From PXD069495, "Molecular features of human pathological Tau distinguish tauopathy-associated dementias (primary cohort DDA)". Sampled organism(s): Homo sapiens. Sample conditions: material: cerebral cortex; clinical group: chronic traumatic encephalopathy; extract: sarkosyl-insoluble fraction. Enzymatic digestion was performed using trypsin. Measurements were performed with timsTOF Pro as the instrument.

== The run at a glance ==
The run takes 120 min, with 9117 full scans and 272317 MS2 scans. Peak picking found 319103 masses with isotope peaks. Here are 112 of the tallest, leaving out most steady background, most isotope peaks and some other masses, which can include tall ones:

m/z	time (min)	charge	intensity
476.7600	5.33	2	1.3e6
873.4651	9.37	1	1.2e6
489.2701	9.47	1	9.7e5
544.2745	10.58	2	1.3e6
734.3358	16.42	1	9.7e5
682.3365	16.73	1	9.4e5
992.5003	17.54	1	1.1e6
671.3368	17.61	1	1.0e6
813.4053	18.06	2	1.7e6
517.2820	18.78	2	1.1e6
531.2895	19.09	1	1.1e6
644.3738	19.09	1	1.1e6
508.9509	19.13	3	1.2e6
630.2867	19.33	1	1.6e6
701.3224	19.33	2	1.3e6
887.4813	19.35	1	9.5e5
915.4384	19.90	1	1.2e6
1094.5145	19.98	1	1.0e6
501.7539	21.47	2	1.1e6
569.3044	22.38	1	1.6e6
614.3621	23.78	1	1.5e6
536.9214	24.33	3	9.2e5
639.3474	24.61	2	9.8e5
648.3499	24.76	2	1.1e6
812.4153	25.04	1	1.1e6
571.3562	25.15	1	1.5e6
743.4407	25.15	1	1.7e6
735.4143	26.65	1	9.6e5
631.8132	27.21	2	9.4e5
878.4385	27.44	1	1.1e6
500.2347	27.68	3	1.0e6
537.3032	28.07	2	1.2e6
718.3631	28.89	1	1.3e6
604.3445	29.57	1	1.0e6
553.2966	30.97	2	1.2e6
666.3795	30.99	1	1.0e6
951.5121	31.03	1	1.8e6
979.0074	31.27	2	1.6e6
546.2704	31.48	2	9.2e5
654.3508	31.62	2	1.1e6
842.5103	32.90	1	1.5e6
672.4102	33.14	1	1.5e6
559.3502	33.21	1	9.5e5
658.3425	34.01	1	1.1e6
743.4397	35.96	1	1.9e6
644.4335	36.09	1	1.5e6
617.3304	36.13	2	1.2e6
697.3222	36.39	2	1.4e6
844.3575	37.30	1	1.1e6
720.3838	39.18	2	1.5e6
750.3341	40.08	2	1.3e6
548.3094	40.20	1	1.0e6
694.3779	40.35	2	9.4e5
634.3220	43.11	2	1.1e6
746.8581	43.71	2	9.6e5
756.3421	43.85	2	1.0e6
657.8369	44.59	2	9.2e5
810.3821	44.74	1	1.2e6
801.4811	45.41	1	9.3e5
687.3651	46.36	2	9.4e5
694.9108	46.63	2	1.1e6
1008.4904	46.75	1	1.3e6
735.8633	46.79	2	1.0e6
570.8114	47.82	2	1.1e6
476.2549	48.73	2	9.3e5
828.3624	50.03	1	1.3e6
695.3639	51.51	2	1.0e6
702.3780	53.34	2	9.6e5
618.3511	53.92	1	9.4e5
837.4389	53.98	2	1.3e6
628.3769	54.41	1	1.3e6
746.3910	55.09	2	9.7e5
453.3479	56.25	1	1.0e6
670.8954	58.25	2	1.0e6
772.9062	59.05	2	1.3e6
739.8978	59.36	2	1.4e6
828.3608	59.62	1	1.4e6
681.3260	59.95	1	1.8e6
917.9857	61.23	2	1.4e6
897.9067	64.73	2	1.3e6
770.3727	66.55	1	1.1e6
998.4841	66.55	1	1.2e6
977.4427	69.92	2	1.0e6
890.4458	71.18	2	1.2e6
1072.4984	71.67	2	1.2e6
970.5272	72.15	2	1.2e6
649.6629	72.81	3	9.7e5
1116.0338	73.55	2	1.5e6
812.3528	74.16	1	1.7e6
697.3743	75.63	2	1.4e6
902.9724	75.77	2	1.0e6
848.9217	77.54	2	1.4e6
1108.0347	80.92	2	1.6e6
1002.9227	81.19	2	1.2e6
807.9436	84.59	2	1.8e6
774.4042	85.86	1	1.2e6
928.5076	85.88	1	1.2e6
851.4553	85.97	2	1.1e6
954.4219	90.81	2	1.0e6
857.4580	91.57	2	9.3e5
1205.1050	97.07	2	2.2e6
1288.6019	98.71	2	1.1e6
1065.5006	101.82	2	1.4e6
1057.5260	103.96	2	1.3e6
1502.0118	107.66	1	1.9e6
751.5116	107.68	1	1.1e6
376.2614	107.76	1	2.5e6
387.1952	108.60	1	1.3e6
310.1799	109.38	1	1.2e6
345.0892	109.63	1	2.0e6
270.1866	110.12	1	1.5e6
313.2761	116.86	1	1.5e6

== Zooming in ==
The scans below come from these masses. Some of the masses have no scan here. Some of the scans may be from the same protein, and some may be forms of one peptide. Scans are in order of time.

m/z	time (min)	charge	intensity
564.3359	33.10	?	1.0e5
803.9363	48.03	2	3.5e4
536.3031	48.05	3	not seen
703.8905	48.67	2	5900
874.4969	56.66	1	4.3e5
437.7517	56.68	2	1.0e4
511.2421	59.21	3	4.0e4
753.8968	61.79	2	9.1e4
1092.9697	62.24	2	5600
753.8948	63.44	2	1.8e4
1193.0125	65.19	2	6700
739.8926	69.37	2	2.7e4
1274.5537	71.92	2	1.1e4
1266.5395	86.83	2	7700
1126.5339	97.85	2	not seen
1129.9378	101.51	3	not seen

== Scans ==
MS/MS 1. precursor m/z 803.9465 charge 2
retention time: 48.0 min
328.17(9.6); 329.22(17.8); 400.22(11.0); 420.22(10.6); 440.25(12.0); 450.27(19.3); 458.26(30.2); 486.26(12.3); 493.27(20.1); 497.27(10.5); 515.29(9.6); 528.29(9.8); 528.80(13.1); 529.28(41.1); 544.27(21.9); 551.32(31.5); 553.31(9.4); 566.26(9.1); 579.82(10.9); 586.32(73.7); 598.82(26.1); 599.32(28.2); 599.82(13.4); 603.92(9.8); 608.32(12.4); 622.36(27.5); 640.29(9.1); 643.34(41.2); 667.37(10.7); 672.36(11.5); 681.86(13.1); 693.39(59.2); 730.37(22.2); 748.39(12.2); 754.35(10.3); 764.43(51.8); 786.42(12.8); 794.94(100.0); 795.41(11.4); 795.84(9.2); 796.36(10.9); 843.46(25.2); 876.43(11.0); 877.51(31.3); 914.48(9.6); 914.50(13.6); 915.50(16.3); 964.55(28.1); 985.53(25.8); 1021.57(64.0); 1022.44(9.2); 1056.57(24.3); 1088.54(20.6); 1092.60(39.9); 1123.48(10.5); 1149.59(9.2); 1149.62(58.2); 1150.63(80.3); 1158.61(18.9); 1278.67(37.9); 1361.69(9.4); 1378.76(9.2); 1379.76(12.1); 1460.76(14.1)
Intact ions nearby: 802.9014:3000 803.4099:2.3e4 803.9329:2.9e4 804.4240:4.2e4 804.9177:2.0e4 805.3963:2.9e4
Marked peaks: 450.27 (y4), 551.32 (y5), 622.36 (y6), 693.39 (y7), 764.43 (y8), 877.51 (y9), 964.55 (y10), 1021.57 (y11), 1092.60 (y12), 1149.62 (y13), 1278.67 (y14), 329.22 (b3), 458.26 (b4), 515.29 (b5), 586.32 (b6), 643.34 (b7), 730.37 (b8), 843.46 (b9), 914.50 (b10), 985.53 (b11), 493.27 (b11^2), 1056.57 (b12), 1361.69 (b15), 1460.76 (b16), 440.25 (b4-H2O), 497.27 (b5-H2O), 598.82 (b14-H2O^2), 672.36 (b15-H2O^2), 794.94 (prec-H2O^2), 599.32 (b14-H2O^2 iso1), 1150.63 (y13 iso1)
Assignment: KTVEGAGSIAAATGFVK, probability 0.99
From: Alpha-synuclein (SNCA, P37840)

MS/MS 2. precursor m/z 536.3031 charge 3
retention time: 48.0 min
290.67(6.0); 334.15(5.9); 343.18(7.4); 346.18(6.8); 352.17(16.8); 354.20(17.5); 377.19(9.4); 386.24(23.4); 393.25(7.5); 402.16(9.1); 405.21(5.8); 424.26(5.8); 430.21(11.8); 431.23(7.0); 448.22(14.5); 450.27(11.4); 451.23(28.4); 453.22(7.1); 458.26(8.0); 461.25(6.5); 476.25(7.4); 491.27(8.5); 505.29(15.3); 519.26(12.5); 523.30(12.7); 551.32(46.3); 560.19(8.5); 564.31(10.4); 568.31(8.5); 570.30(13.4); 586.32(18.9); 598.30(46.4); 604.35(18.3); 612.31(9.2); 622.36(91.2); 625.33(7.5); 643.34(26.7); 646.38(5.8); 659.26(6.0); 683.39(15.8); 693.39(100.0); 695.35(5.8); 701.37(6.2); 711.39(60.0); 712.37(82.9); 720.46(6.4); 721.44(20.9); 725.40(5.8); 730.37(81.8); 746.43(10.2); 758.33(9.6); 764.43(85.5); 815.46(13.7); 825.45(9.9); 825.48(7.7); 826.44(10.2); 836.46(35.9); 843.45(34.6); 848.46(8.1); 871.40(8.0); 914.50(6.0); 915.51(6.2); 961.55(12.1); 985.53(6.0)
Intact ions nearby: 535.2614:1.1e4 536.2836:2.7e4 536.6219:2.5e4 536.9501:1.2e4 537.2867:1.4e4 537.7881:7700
The same neutral mass as scan 1, at another charge and at about the same time. Recurring here: that scan's b9, b10, b11, y4, y5, y6, y7 and y8.
Marked peaks: 393.25 (y3), 450.27 (y4), 551.32 (y5), 622.36 (y6), 693.39 (y7), 764.43 (y8), 458.26 (b4), 586.32 (b6), 643.34 (b7), 730.37 (b8), 843.45 (b9), 914.50 (b10), 985.53 (b11), 604.35 (y6-H2O), 746.43 (y8-H2O), 568.31 (b6-H2O), 625.33 (b7-H2O), 712.37 (b8-H2O), 825.45 (b9-H2O), 570.30 (b13-H2O^2), 815.46 (a9), 405.21 (int(TGFV)), 826.44 (b9-H2O iso1), 915.51 (b10 iso1)
Assignment: KTVEGAGSIAAATGFVK, probability 0.99
From: Alpha-synuclein (SNCA, P37840)

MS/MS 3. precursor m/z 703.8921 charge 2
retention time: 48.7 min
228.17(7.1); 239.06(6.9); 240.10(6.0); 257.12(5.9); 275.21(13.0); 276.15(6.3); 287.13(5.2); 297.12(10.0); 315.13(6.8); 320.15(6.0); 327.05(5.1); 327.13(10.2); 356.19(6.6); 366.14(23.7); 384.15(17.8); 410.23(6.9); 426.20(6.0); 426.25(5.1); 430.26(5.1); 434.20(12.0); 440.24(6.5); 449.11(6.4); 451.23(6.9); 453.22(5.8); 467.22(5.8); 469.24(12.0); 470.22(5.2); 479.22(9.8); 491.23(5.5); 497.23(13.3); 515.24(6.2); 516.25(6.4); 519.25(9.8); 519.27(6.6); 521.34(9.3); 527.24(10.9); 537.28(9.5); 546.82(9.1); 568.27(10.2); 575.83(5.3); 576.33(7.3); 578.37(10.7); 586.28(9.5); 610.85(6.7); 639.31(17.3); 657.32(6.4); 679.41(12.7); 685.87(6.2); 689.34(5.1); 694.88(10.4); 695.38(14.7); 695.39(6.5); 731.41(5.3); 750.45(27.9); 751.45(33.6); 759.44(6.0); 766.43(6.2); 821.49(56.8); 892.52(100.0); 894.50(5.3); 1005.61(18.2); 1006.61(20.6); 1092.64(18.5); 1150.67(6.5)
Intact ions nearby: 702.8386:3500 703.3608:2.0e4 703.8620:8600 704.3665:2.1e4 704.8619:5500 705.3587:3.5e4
Marked peaks: 275.21 (y2), 521.34 (y4), 578.37 (y5), 679.41 (y6), 750.45 (y7), 821.49 (y8), 892.52 (y9), 1005.61 (y10), 1092.64 (y11), 546.82 (y11^2), 610.85 (y13^2), 315.13 (b4), 515.24 (b6), 586.28 (b7), 657.32 (b8), 240.10 (b3-H2O), 297.12 (b4-H2O), 384.15 (b5-H2O), 497.23 (b6-H2O), 568.27 (b7-H2O), 639.31 (b8-H2O), 287.13 (a4), 694.88 (prec-H2O^2), 695.38 (prec-NH3^2), 228.17 (int(VK)), 1006.61 (y10 iso1)
Assignment: EGAGSIAAATGFVKK, probability 0.99
From: Alpha-synuclein (SNCA, P37840)

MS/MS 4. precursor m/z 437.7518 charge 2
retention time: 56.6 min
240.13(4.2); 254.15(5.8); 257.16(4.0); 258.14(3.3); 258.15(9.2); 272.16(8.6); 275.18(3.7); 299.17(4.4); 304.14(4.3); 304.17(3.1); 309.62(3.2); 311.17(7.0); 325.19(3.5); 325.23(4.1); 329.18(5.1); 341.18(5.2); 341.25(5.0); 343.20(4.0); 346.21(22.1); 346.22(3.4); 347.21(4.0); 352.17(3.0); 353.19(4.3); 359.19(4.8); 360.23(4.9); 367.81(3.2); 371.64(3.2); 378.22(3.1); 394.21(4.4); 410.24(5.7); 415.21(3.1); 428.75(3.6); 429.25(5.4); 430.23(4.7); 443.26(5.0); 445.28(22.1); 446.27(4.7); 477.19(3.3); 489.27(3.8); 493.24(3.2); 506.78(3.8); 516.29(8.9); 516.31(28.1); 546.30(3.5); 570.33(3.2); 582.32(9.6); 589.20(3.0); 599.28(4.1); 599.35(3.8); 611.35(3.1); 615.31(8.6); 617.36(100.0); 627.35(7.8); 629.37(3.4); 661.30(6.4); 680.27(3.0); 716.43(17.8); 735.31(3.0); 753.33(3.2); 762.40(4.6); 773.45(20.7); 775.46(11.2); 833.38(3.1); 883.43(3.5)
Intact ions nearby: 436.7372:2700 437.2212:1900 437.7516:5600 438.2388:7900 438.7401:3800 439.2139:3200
Marked peaks: 275.18 (y2), 346.21 (y3), 445.28 (y4), 516.31 (y5), 617.36 (y6), 716.43 (y7), 773.45 (y8), 258.15 (b3), 359.19 (b4), 430.23 (b5), 257.16 (y2-H2O), 329.18 (y3-NH3), 599.35 (y6-H2O), 378.22 (y8-H2O^2), 240.13 (b3-H2O), 341.18 (b4-H2O), 582.32 (b7-H2O), 428.75 (prec-H2O^2), 429.25 (prec-NH3^2), 299.17 (int(VAQ)), 343.20 (int(TAVA))
Assignment: TGVTAVAQK, probability 0.99
From: Alpha-synuclein (SNCA, P37840)

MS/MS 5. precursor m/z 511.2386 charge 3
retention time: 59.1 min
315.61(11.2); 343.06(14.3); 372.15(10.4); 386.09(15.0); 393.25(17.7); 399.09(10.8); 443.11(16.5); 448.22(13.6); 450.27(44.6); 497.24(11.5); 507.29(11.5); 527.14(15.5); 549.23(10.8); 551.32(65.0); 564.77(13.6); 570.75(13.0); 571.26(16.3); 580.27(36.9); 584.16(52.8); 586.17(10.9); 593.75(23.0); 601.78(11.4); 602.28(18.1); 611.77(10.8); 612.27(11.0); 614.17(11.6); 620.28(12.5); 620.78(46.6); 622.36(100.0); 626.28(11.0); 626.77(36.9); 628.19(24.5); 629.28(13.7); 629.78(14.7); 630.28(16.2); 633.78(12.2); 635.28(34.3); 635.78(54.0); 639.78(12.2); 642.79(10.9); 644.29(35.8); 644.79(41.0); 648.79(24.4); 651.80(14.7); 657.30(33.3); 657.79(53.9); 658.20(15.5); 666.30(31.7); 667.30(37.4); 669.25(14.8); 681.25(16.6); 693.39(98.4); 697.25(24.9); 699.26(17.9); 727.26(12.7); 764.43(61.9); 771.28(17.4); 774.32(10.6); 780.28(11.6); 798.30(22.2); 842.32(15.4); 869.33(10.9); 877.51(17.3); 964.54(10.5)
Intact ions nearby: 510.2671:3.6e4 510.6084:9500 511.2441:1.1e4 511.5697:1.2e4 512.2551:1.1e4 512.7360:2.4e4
Against scan 1, this peptide measures about 75.18 Da lighter. The peaks in common include that scan's y4, y5, y6, y7, y8, y9 and y10.
Marked peaks: 393.25 (y3), 450.27 (y4), 551.32 (y5), 622.36 (y6), 693.39 (y7), 764.43 (y8), 877.51 (y9), 964.54 (y10), 666.30 (y14^2), 657.30 (y14-H2O^2)
Assignment: TVEGAGSIAAATGFVK with an iron(III) ion in place of three protons (+52.911 Da) (unlocalised), probability 0.90
From: Alpha-synuclein (SNCA, P37840)

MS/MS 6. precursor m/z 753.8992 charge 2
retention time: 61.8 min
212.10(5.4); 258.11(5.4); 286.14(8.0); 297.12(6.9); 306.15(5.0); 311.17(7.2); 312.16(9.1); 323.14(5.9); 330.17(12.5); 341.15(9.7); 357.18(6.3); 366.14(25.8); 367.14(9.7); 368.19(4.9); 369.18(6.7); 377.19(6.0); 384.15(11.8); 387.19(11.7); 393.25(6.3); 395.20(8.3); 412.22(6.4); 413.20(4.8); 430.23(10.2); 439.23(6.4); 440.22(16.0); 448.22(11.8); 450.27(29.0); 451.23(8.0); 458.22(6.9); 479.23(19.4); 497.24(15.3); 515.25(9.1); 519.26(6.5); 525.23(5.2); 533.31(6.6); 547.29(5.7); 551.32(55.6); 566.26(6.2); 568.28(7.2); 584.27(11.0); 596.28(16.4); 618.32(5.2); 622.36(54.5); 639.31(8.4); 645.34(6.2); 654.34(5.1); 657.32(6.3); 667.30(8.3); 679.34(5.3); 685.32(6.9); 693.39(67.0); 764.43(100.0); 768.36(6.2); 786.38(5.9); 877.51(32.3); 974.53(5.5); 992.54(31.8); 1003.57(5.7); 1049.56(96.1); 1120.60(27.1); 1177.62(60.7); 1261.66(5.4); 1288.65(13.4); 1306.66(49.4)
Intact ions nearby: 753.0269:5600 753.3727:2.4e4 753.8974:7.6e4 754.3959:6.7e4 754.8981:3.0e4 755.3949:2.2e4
Against scan 5, this peptide measures about 24.91 Da lighter. Recurring here: scan 5's y3, y4, y5, y6, y7, y8 and y9.
Marked peaks: 393.25 (y3), 450.27 (y4), 551.32 (y5), 622.36 (y6), 693.39 (y7), 764.43 (y8), 877.51 (y9), 992.54 (y10), 1049.56 (y11), 1120.60 (y12), 1177.62 (y13), 1306.66 (y14), 330.17 (b3), 387.19 (b4), 458.22 (b5), 515.25 (b6), 533.31 (y5-H2O), 974.53 (y10-H2O), 1288.65 (y14-H2O), 312.16 (b3-H2O), 369.18 (b4-H2O), 440.22 (b5-H2O), 497.24 (b6-H2O), 430.23 (a5), 258.11 (int(EGA)), 286.14 (int(VEG)), 306.15 (int(TGF))
Assignment: TVEGAGS[+27.9949]IAAATGFVK, probability 0.90
From: Alpha-synuclein (SNCA, P37840)

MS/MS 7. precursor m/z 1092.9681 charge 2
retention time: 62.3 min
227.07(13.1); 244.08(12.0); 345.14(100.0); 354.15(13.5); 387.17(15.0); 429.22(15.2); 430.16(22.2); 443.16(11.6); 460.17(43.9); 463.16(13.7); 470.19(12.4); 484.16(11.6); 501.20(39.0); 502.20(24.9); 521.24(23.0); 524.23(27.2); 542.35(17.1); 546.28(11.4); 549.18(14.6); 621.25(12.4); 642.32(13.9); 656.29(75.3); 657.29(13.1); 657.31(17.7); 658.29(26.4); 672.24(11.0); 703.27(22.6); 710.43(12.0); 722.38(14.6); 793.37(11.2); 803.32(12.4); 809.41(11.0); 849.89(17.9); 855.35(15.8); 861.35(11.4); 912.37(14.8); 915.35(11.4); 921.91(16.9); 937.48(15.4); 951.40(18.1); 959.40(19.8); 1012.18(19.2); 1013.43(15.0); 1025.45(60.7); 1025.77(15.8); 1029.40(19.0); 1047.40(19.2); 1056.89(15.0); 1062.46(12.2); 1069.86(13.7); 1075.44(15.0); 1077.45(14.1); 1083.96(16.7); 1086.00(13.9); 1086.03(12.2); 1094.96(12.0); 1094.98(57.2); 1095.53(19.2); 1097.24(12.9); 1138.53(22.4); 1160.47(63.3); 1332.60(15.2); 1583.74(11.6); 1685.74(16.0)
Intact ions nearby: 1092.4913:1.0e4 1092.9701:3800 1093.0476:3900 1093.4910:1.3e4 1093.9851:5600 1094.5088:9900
Marked peaks: 345.14 (y3), 460.17 (y4), 656.29 (y6), 803.32 (y7), 1047.40 (y9), 1160.47 (y10), 430.16 (b4), 501.20 (b5), 855.35 (b8), 912.37 (b9), 1025.45 (b10), 1138.53 (b11), 227.07 (b2-NH3), 484.16 (b5-NH3), 1083.96 (prec-H2O^2), 524.23 (int(PVDPD))
Assignment: NEEGAPQEGILEDM[+15.9949]PVDPDN, probability 0.99
From: Alpha-synuclein (SNCA, P37840)

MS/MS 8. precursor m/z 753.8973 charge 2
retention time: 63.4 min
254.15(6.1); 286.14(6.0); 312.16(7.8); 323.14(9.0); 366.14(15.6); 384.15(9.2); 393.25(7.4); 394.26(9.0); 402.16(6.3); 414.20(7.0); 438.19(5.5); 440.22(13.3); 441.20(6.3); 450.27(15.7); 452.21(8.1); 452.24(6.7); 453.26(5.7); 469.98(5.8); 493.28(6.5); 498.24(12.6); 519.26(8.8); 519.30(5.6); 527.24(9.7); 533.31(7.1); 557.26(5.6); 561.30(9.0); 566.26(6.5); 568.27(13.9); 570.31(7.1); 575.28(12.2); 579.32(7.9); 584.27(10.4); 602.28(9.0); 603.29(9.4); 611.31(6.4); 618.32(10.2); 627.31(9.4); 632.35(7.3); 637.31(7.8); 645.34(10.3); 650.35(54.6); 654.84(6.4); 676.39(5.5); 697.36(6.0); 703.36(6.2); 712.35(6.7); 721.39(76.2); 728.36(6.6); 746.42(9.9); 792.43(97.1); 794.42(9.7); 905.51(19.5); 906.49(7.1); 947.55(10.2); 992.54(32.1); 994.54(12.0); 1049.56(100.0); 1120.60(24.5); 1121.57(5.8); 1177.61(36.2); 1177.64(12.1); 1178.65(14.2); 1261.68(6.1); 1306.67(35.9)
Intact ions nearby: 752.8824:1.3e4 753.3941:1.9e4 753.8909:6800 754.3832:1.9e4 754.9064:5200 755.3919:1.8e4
The same precursor as scan 6, but 2 min later. A modification may sit on another residue here, which would move the fragments between the two sites. Shared peaks include that scan's y3, y4, y10, y11, y12, y13 and y14.
Marked peaks: 393.25 (y3), 450.27 (y4), 579.32 (y5), 650.35 (y6), 721.39 (y7), 792.43 (y8), 905.51 (y9), 453.26 (y9^2), 992.54 (y10), 1049.56 (y11), 1120.60 (y12), 1177.61 (y13), 1306.67 (y14), 703.36 (y15^2), 602.28 (b7), 561.30 (y5-H2O), 632.35 (y6-H2O), 312.16 (b3-H2O), 440.22 (b5-H2O), 584.27 (b7-H2O), 697.36 (b8-H2O), 286.14 (int(VEG))
Assignment: TVEGAGSIAAAT[+27.9949]GFVK, probability 0.90
From: Alpha-synuclein (SNCA, P37840)

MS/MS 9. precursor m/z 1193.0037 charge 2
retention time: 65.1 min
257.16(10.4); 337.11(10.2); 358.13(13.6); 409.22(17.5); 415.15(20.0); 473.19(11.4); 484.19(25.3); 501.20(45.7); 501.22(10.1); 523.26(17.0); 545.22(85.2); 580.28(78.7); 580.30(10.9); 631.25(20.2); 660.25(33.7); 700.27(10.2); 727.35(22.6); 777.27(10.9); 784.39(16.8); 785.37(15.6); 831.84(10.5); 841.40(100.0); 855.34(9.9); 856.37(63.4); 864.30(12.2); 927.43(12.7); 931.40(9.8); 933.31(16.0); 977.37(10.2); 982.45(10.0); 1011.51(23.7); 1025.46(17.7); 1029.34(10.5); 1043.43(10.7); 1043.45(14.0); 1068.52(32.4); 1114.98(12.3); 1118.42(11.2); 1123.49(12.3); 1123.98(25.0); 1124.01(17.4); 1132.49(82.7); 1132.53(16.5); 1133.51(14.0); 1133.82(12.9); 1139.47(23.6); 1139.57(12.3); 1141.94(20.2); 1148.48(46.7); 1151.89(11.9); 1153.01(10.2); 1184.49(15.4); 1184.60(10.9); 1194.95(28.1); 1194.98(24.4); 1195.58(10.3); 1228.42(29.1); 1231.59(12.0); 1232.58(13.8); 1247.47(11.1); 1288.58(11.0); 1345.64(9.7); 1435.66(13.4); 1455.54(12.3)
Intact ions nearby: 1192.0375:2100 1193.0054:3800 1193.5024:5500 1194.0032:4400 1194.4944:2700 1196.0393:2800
Compared with scan 7, this peptide measures about 200.07 Da heavier. Shared peaks include that scan's b5, b8 and b10. Shifted by that mass: scan 7's y3 to 545.22 (y5 here), y4 to 660.25 (y6 here), y6 to 856.37 (y8 here), y9 to 1247.47 (y11 here).
Marked peaks: 545.22 (y5), 660.25 (y6), 856.37 (y8), 1118.42 (y10), 1247.47 (y11), 501.20 (b5), 855.34 (b8), 1025.46 (b10), 1184.49 (prec-NH3^2)
Assignment: NEEGAPQEGILEDM[+15.9949]PVDPDNEA, probability 0.90
From: Alpha-synuclein (SNCA, P37840)

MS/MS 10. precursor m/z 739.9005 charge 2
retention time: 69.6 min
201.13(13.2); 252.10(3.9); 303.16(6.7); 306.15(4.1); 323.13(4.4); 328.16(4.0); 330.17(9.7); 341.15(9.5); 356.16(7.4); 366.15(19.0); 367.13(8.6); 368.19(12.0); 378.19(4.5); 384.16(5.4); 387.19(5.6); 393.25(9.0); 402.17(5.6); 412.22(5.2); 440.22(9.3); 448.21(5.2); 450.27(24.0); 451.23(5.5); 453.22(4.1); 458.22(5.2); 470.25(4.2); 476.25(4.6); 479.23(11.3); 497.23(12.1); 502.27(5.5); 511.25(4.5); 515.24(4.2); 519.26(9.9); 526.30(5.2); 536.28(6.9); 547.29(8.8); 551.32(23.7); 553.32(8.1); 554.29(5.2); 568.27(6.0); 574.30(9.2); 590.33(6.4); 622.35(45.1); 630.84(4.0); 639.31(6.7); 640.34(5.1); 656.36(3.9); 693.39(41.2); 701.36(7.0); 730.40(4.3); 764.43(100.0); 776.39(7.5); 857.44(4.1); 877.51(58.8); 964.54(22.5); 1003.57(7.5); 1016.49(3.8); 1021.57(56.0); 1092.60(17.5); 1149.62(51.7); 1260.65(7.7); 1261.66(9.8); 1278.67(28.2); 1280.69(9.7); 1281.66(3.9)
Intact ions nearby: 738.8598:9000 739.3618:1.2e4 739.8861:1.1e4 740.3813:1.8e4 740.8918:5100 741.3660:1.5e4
Relative to scan 8, the neutral mass is about 27.99 Da lighter. Recurring here: scan 8's y3 and y4. Shifted by that mass: scan 8's y5 to 551.32, y6 to 622.35, y7 to 693.39, y8 to 764.43, y9 to 877.51.
Marked peaks: 393.25 (y3), 450.27 (y4), 551.32 (y5), 622.35 (y6), 693.39 (y7), 764.43 (y8), 877.51 (y9), 964.54 (y10), 1021.57 (y11), 1092.60 (y12), 1149.62 (y13), 1278.67 (y14), 330.17 (b3), 387.19 (b4), 458.22 (b5), 515.24 (b6), 857.44 (b10), 1003.57 (y11-H2O), 1260.65 (y14-H2O), 1261.66 (y14-NH3), 630.84 (y14-H2O^2), 440.22 (b5-H2O), 497.23 (b6-H2O), 306.15 (int(TGF))
Assignment: TVEGAGSIAAATGFVK, probability 0.99
From: Alpha-synuclein (SNCA, P37840)

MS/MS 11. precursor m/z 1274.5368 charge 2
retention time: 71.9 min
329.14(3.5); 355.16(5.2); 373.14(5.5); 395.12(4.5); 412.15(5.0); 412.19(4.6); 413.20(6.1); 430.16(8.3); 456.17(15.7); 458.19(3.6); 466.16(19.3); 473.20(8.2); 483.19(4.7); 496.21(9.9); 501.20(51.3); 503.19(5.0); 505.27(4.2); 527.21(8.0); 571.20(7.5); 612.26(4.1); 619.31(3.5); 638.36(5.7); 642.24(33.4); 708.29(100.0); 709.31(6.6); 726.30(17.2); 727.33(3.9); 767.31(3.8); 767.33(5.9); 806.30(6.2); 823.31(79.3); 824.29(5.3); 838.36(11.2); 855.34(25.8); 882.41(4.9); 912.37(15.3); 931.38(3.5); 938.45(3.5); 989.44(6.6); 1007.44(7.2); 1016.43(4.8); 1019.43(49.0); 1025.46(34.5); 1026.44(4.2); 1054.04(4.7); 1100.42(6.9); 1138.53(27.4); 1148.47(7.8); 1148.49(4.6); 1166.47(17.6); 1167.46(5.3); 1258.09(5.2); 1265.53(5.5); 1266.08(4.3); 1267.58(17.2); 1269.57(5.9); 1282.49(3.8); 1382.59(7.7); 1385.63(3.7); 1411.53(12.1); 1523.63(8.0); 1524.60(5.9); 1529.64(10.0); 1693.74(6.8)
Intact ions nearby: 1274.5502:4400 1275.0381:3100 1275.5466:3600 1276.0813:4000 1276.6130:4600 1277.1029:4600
Compared with scan 9, the neutral mass is about 163.07 Da heavier. The peaks in common include scan 9's b5, b8 and b10. Moved by the same mass: that scan's y5 to 708.29 (y6 here), y6 to 823.31 (y7 here), y8 to 1019.43 (y9 here).
Marked peaks: 496.21 (y4), 708.29 (y6), 823.31 (y7), 1019.43 (y9), 1166.47 (y10), 1523.63 (y13), 1693.74 (y15), 430.16 (b4), 501.20 (b5), 726.30 (b7), 855.34 (b8), 912.37 (b9), 1025.46 (b10), 1138.53 (b11), 1267.58 (b12), 1382.59 (b13), 1529.64 (b14), 806.30 (y7-NH3), 1148.47 (y10-H2O), 412.15 (b4-H2O), 483.19 (b5-H2O), 1007.44 (b10-H2O), 473.20 (a5), 1265.53 (prec-H2O^2), 355.16 (int(PQE)), 456.17 (int(PDNE)), 527.21 (int(PDNEA))
Assignment: NEEGAPQEGILEDM[+15.9949]PVDPDNEAY, probability 0.99
From: Alpha-synuclein (SNCA, P37840)

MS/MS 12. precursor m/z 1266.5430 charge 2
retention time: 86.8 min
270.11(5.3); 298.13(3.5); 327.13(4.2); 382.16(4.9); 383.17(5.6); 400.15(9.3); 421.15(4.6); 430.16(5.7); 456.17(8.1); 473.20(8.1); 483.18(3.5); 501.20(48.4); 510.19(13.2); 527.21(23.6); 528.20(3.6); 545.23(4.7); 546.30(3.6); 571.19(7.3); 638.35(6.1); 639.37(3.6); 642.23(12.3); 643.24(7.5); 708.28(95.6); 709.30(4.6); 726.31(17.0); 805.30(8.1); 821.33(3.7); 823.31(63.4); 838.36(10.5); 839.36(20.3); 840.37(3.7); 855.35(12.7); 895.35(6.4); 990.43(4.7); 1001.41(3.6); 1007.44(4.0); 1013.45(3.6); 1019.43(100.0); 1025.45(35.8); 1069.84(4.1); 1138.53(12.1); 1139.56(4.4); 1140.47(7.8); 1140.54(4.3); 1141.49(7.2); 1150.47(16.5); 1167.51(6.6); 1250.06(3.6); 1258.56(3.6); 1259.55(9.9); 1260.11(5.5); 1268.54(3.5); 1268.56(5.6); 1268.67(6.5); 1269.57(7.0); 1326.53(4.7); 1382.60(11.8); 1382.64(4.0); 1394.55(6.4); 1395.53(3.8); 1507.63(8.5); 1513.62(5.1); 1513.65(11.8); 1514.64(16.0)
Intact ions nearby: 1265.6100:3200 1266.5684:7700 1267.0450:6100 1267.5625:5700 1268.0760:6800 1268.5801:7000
Against scan 11, the neutral mass is about 15.99 Da lighter. Shared peaks include scan 11's b7, b8, b10, b11, b13, y6, y7 and y9. Shifted by that mass: that scan's b14 to 1513.65, y10 to 1150.47, y13 to 1507.63.
Marked peaks: 382.16 (y3), 708.28 (y6), 823.31 (y7), 1019.43 (y9), 1150.47 (y10), 1394.55 (y12), 1507.63 (y13), 430.16 (b4), 501.20 (b5), 726.31 (b7), 855.35 (b8), 1025.45 (b10), 1138.53 (b11), 1382.60 (b13), 1513.65 (b14), 805.30 (y7-H2O), 1001.41 (y9-H2O), 483.18 (b5-H2O), 895.35 (b9-NH3), 1007.44 (b10-H2O), 473.20 (a5), 456.17 (int(PDNE)), 527.21 (int(PDNEA)), 638.35 (int(PQEGIL)), 1514.64 (b14 iso1)
Assignment: NEEGAPQEGILEDMPVDPDNEAY, probability 0.99
From: Alpha-synuclein (SNCA, P37840)

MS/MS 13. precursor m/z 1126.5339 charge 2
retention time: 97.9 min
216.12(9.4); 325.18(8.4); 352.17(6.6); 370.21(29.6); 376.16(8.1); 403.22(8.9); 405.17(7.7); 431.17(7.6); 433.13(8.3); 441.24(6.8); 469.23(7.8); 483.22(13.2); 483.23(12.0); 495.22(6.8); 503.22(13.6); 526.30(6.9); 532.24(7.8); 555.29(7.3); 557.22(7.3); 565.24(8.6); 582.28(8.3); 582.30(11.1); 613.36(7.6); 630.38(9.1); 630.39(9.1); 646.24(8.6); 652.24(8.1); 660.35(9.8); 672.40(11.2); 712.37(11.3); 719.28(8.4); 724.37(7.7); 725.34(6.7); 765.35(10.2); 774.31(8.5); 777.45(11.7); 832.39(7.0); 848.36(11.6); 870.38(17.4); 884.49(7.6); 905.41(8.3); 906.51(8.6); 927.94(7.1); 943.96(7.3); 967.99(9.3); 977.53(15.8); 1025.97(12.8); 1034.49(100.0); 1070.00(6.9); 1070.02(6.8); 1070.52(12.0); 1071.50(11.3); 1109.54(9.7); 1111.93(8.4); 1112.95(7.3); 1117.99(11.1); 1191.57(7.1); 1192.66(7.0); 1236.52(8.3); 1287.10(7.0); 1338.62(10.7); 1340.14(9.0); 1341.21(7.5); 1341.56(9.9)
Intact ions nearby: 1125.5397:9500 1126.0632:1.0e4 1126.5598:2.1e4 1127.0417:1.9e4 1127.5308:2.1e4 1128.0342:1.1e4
Marked peaks: 630.38 (y5), 777.45 (y6), 906.51 (y7), 977.53 (y8), 1034.49 (y18^2), 1070.00 (y19^2), 483.22 (b6), 582.28 (b7), 870.38 (b9), 613.36 (y5-NH3), 905.41 (y15-NH3^2), 1025.97 (y18-NH3^2), 405.17 (int(EFQ)), 495.22 (int(FAEF))
Assignment: [+42.0106]-AAPSGGVNC[+71.0371]EEFAEFQELLK, probability 0.90
From: Protein MIX23 (MIX23, Q4VC31)

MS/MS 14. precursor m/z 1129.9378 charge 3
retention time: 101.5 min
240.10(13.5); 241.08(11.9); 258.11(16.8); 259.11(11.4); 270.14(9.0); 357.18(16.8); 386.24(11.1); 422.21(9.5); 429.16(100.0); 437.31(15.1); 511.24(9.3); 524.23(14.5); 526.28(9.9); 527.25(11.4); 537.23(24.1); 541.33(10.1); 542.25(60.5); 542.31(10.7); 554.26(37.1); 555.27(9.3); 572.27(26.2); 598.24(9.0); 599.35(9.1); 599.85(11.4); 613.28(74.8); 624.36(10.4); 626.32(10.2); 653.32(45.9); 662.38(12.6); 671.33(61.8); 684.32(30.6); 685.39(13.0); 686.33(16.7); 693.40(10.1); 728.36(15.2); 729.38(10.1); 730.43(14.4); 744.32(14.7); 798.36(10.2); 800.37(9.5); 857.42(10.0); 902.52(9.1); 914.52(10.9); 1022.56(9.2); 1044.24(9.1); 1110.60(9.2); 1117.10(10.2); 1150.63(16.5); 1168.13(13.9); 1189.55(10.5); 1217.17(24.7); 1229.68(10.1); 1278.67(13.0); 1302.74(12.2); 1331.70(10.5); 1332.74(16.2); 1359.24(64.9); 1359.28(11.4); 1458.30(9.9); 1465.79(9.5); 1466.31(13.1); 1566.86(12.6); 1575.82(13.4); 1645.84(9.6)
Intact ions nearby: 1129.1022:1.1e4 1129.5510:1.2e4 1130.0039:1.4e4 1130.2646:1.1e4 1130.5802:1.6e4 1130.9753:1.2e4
Marked peaks: 693.40 (y7), 1278.67 (y14), 1117.10 (y24^2), 1217.17 (y26^2), 1359.24 (y30^2), 1465.79 (y32^2), 1044.24 (y34^3), 258.11 (b2), 357.18 (b3), 572.27 (b5), 671.33 (b6), 728.36 (b7), 241.08 (b2-NH3), 554.26 (b5-H2O), 653.32 (b6-H2O)
Assignment: EQVTNVGGAVVTGVTAVAQKTVEGAGSIAAATGFVK, probability 0.90
From: Alpha-synuclein (SNCA, P37840)

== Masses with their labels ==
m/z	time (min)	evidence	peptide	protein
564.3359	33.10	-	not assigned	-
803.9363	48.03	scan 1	KTVEGAGSIAAATGFVK	SNCA
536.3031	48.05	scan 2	KTVEGAGSIAAATGFVK	SNCA
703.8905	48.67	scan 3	EGAGSIAAATGFVKK	SNCA
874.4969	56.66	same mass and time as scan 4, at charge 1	TGVTAVAQK	SNCA
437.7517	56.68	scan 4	TGVTAVAQK	SNCA
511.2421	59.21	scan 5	TVEGAGSIAAATGFVK and an iron(III) ion in place of three protons (+52.911 Da), position not fixed by the fragments	SNCA
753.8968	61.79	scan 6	TVEGAGS[+27.9949]IAAATGFVK	SNCA
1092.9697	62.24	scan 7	NEEGAPQEGILEDM[+15.9949]PVDPDN	SNCA
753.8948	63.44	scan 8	TVEGAGSIAAAT[+27.9949]GFVK	SNCA
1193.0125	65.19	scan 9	NEEGAPQEGILEDM[+15.9949]PVDPDNEA	SNCA
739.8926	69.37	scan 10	TVEGAGSIAAATGFVK	SNCA
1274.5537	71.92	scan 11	NEEGAPQEGILEDM[+15.9949]PVDPDNEAY	SNCA
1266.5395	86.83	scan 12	NEEGAPQEGILEDMPVDPDNEAY	SNCA
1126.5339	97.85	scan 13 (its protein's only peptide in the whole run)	[+42.0106]-AAPSGGVNC[+71.0371]EEFAEFQELLK	MIX23 (rests on one peptide)
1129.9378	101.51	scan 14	EQVTNVGGAVVTGVTAVAQKTVEGAGSIAAATGFVK	SNCA

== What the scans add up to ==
- Scans 1, 2, 3, 4, 5, 6, 7, 8, 9, 10, 11, 12 and 14: 8 peptides of Alpha-synuclein (SNCA, P37840). These scans cover residues 61-97 and 103-125 of its 140 residues.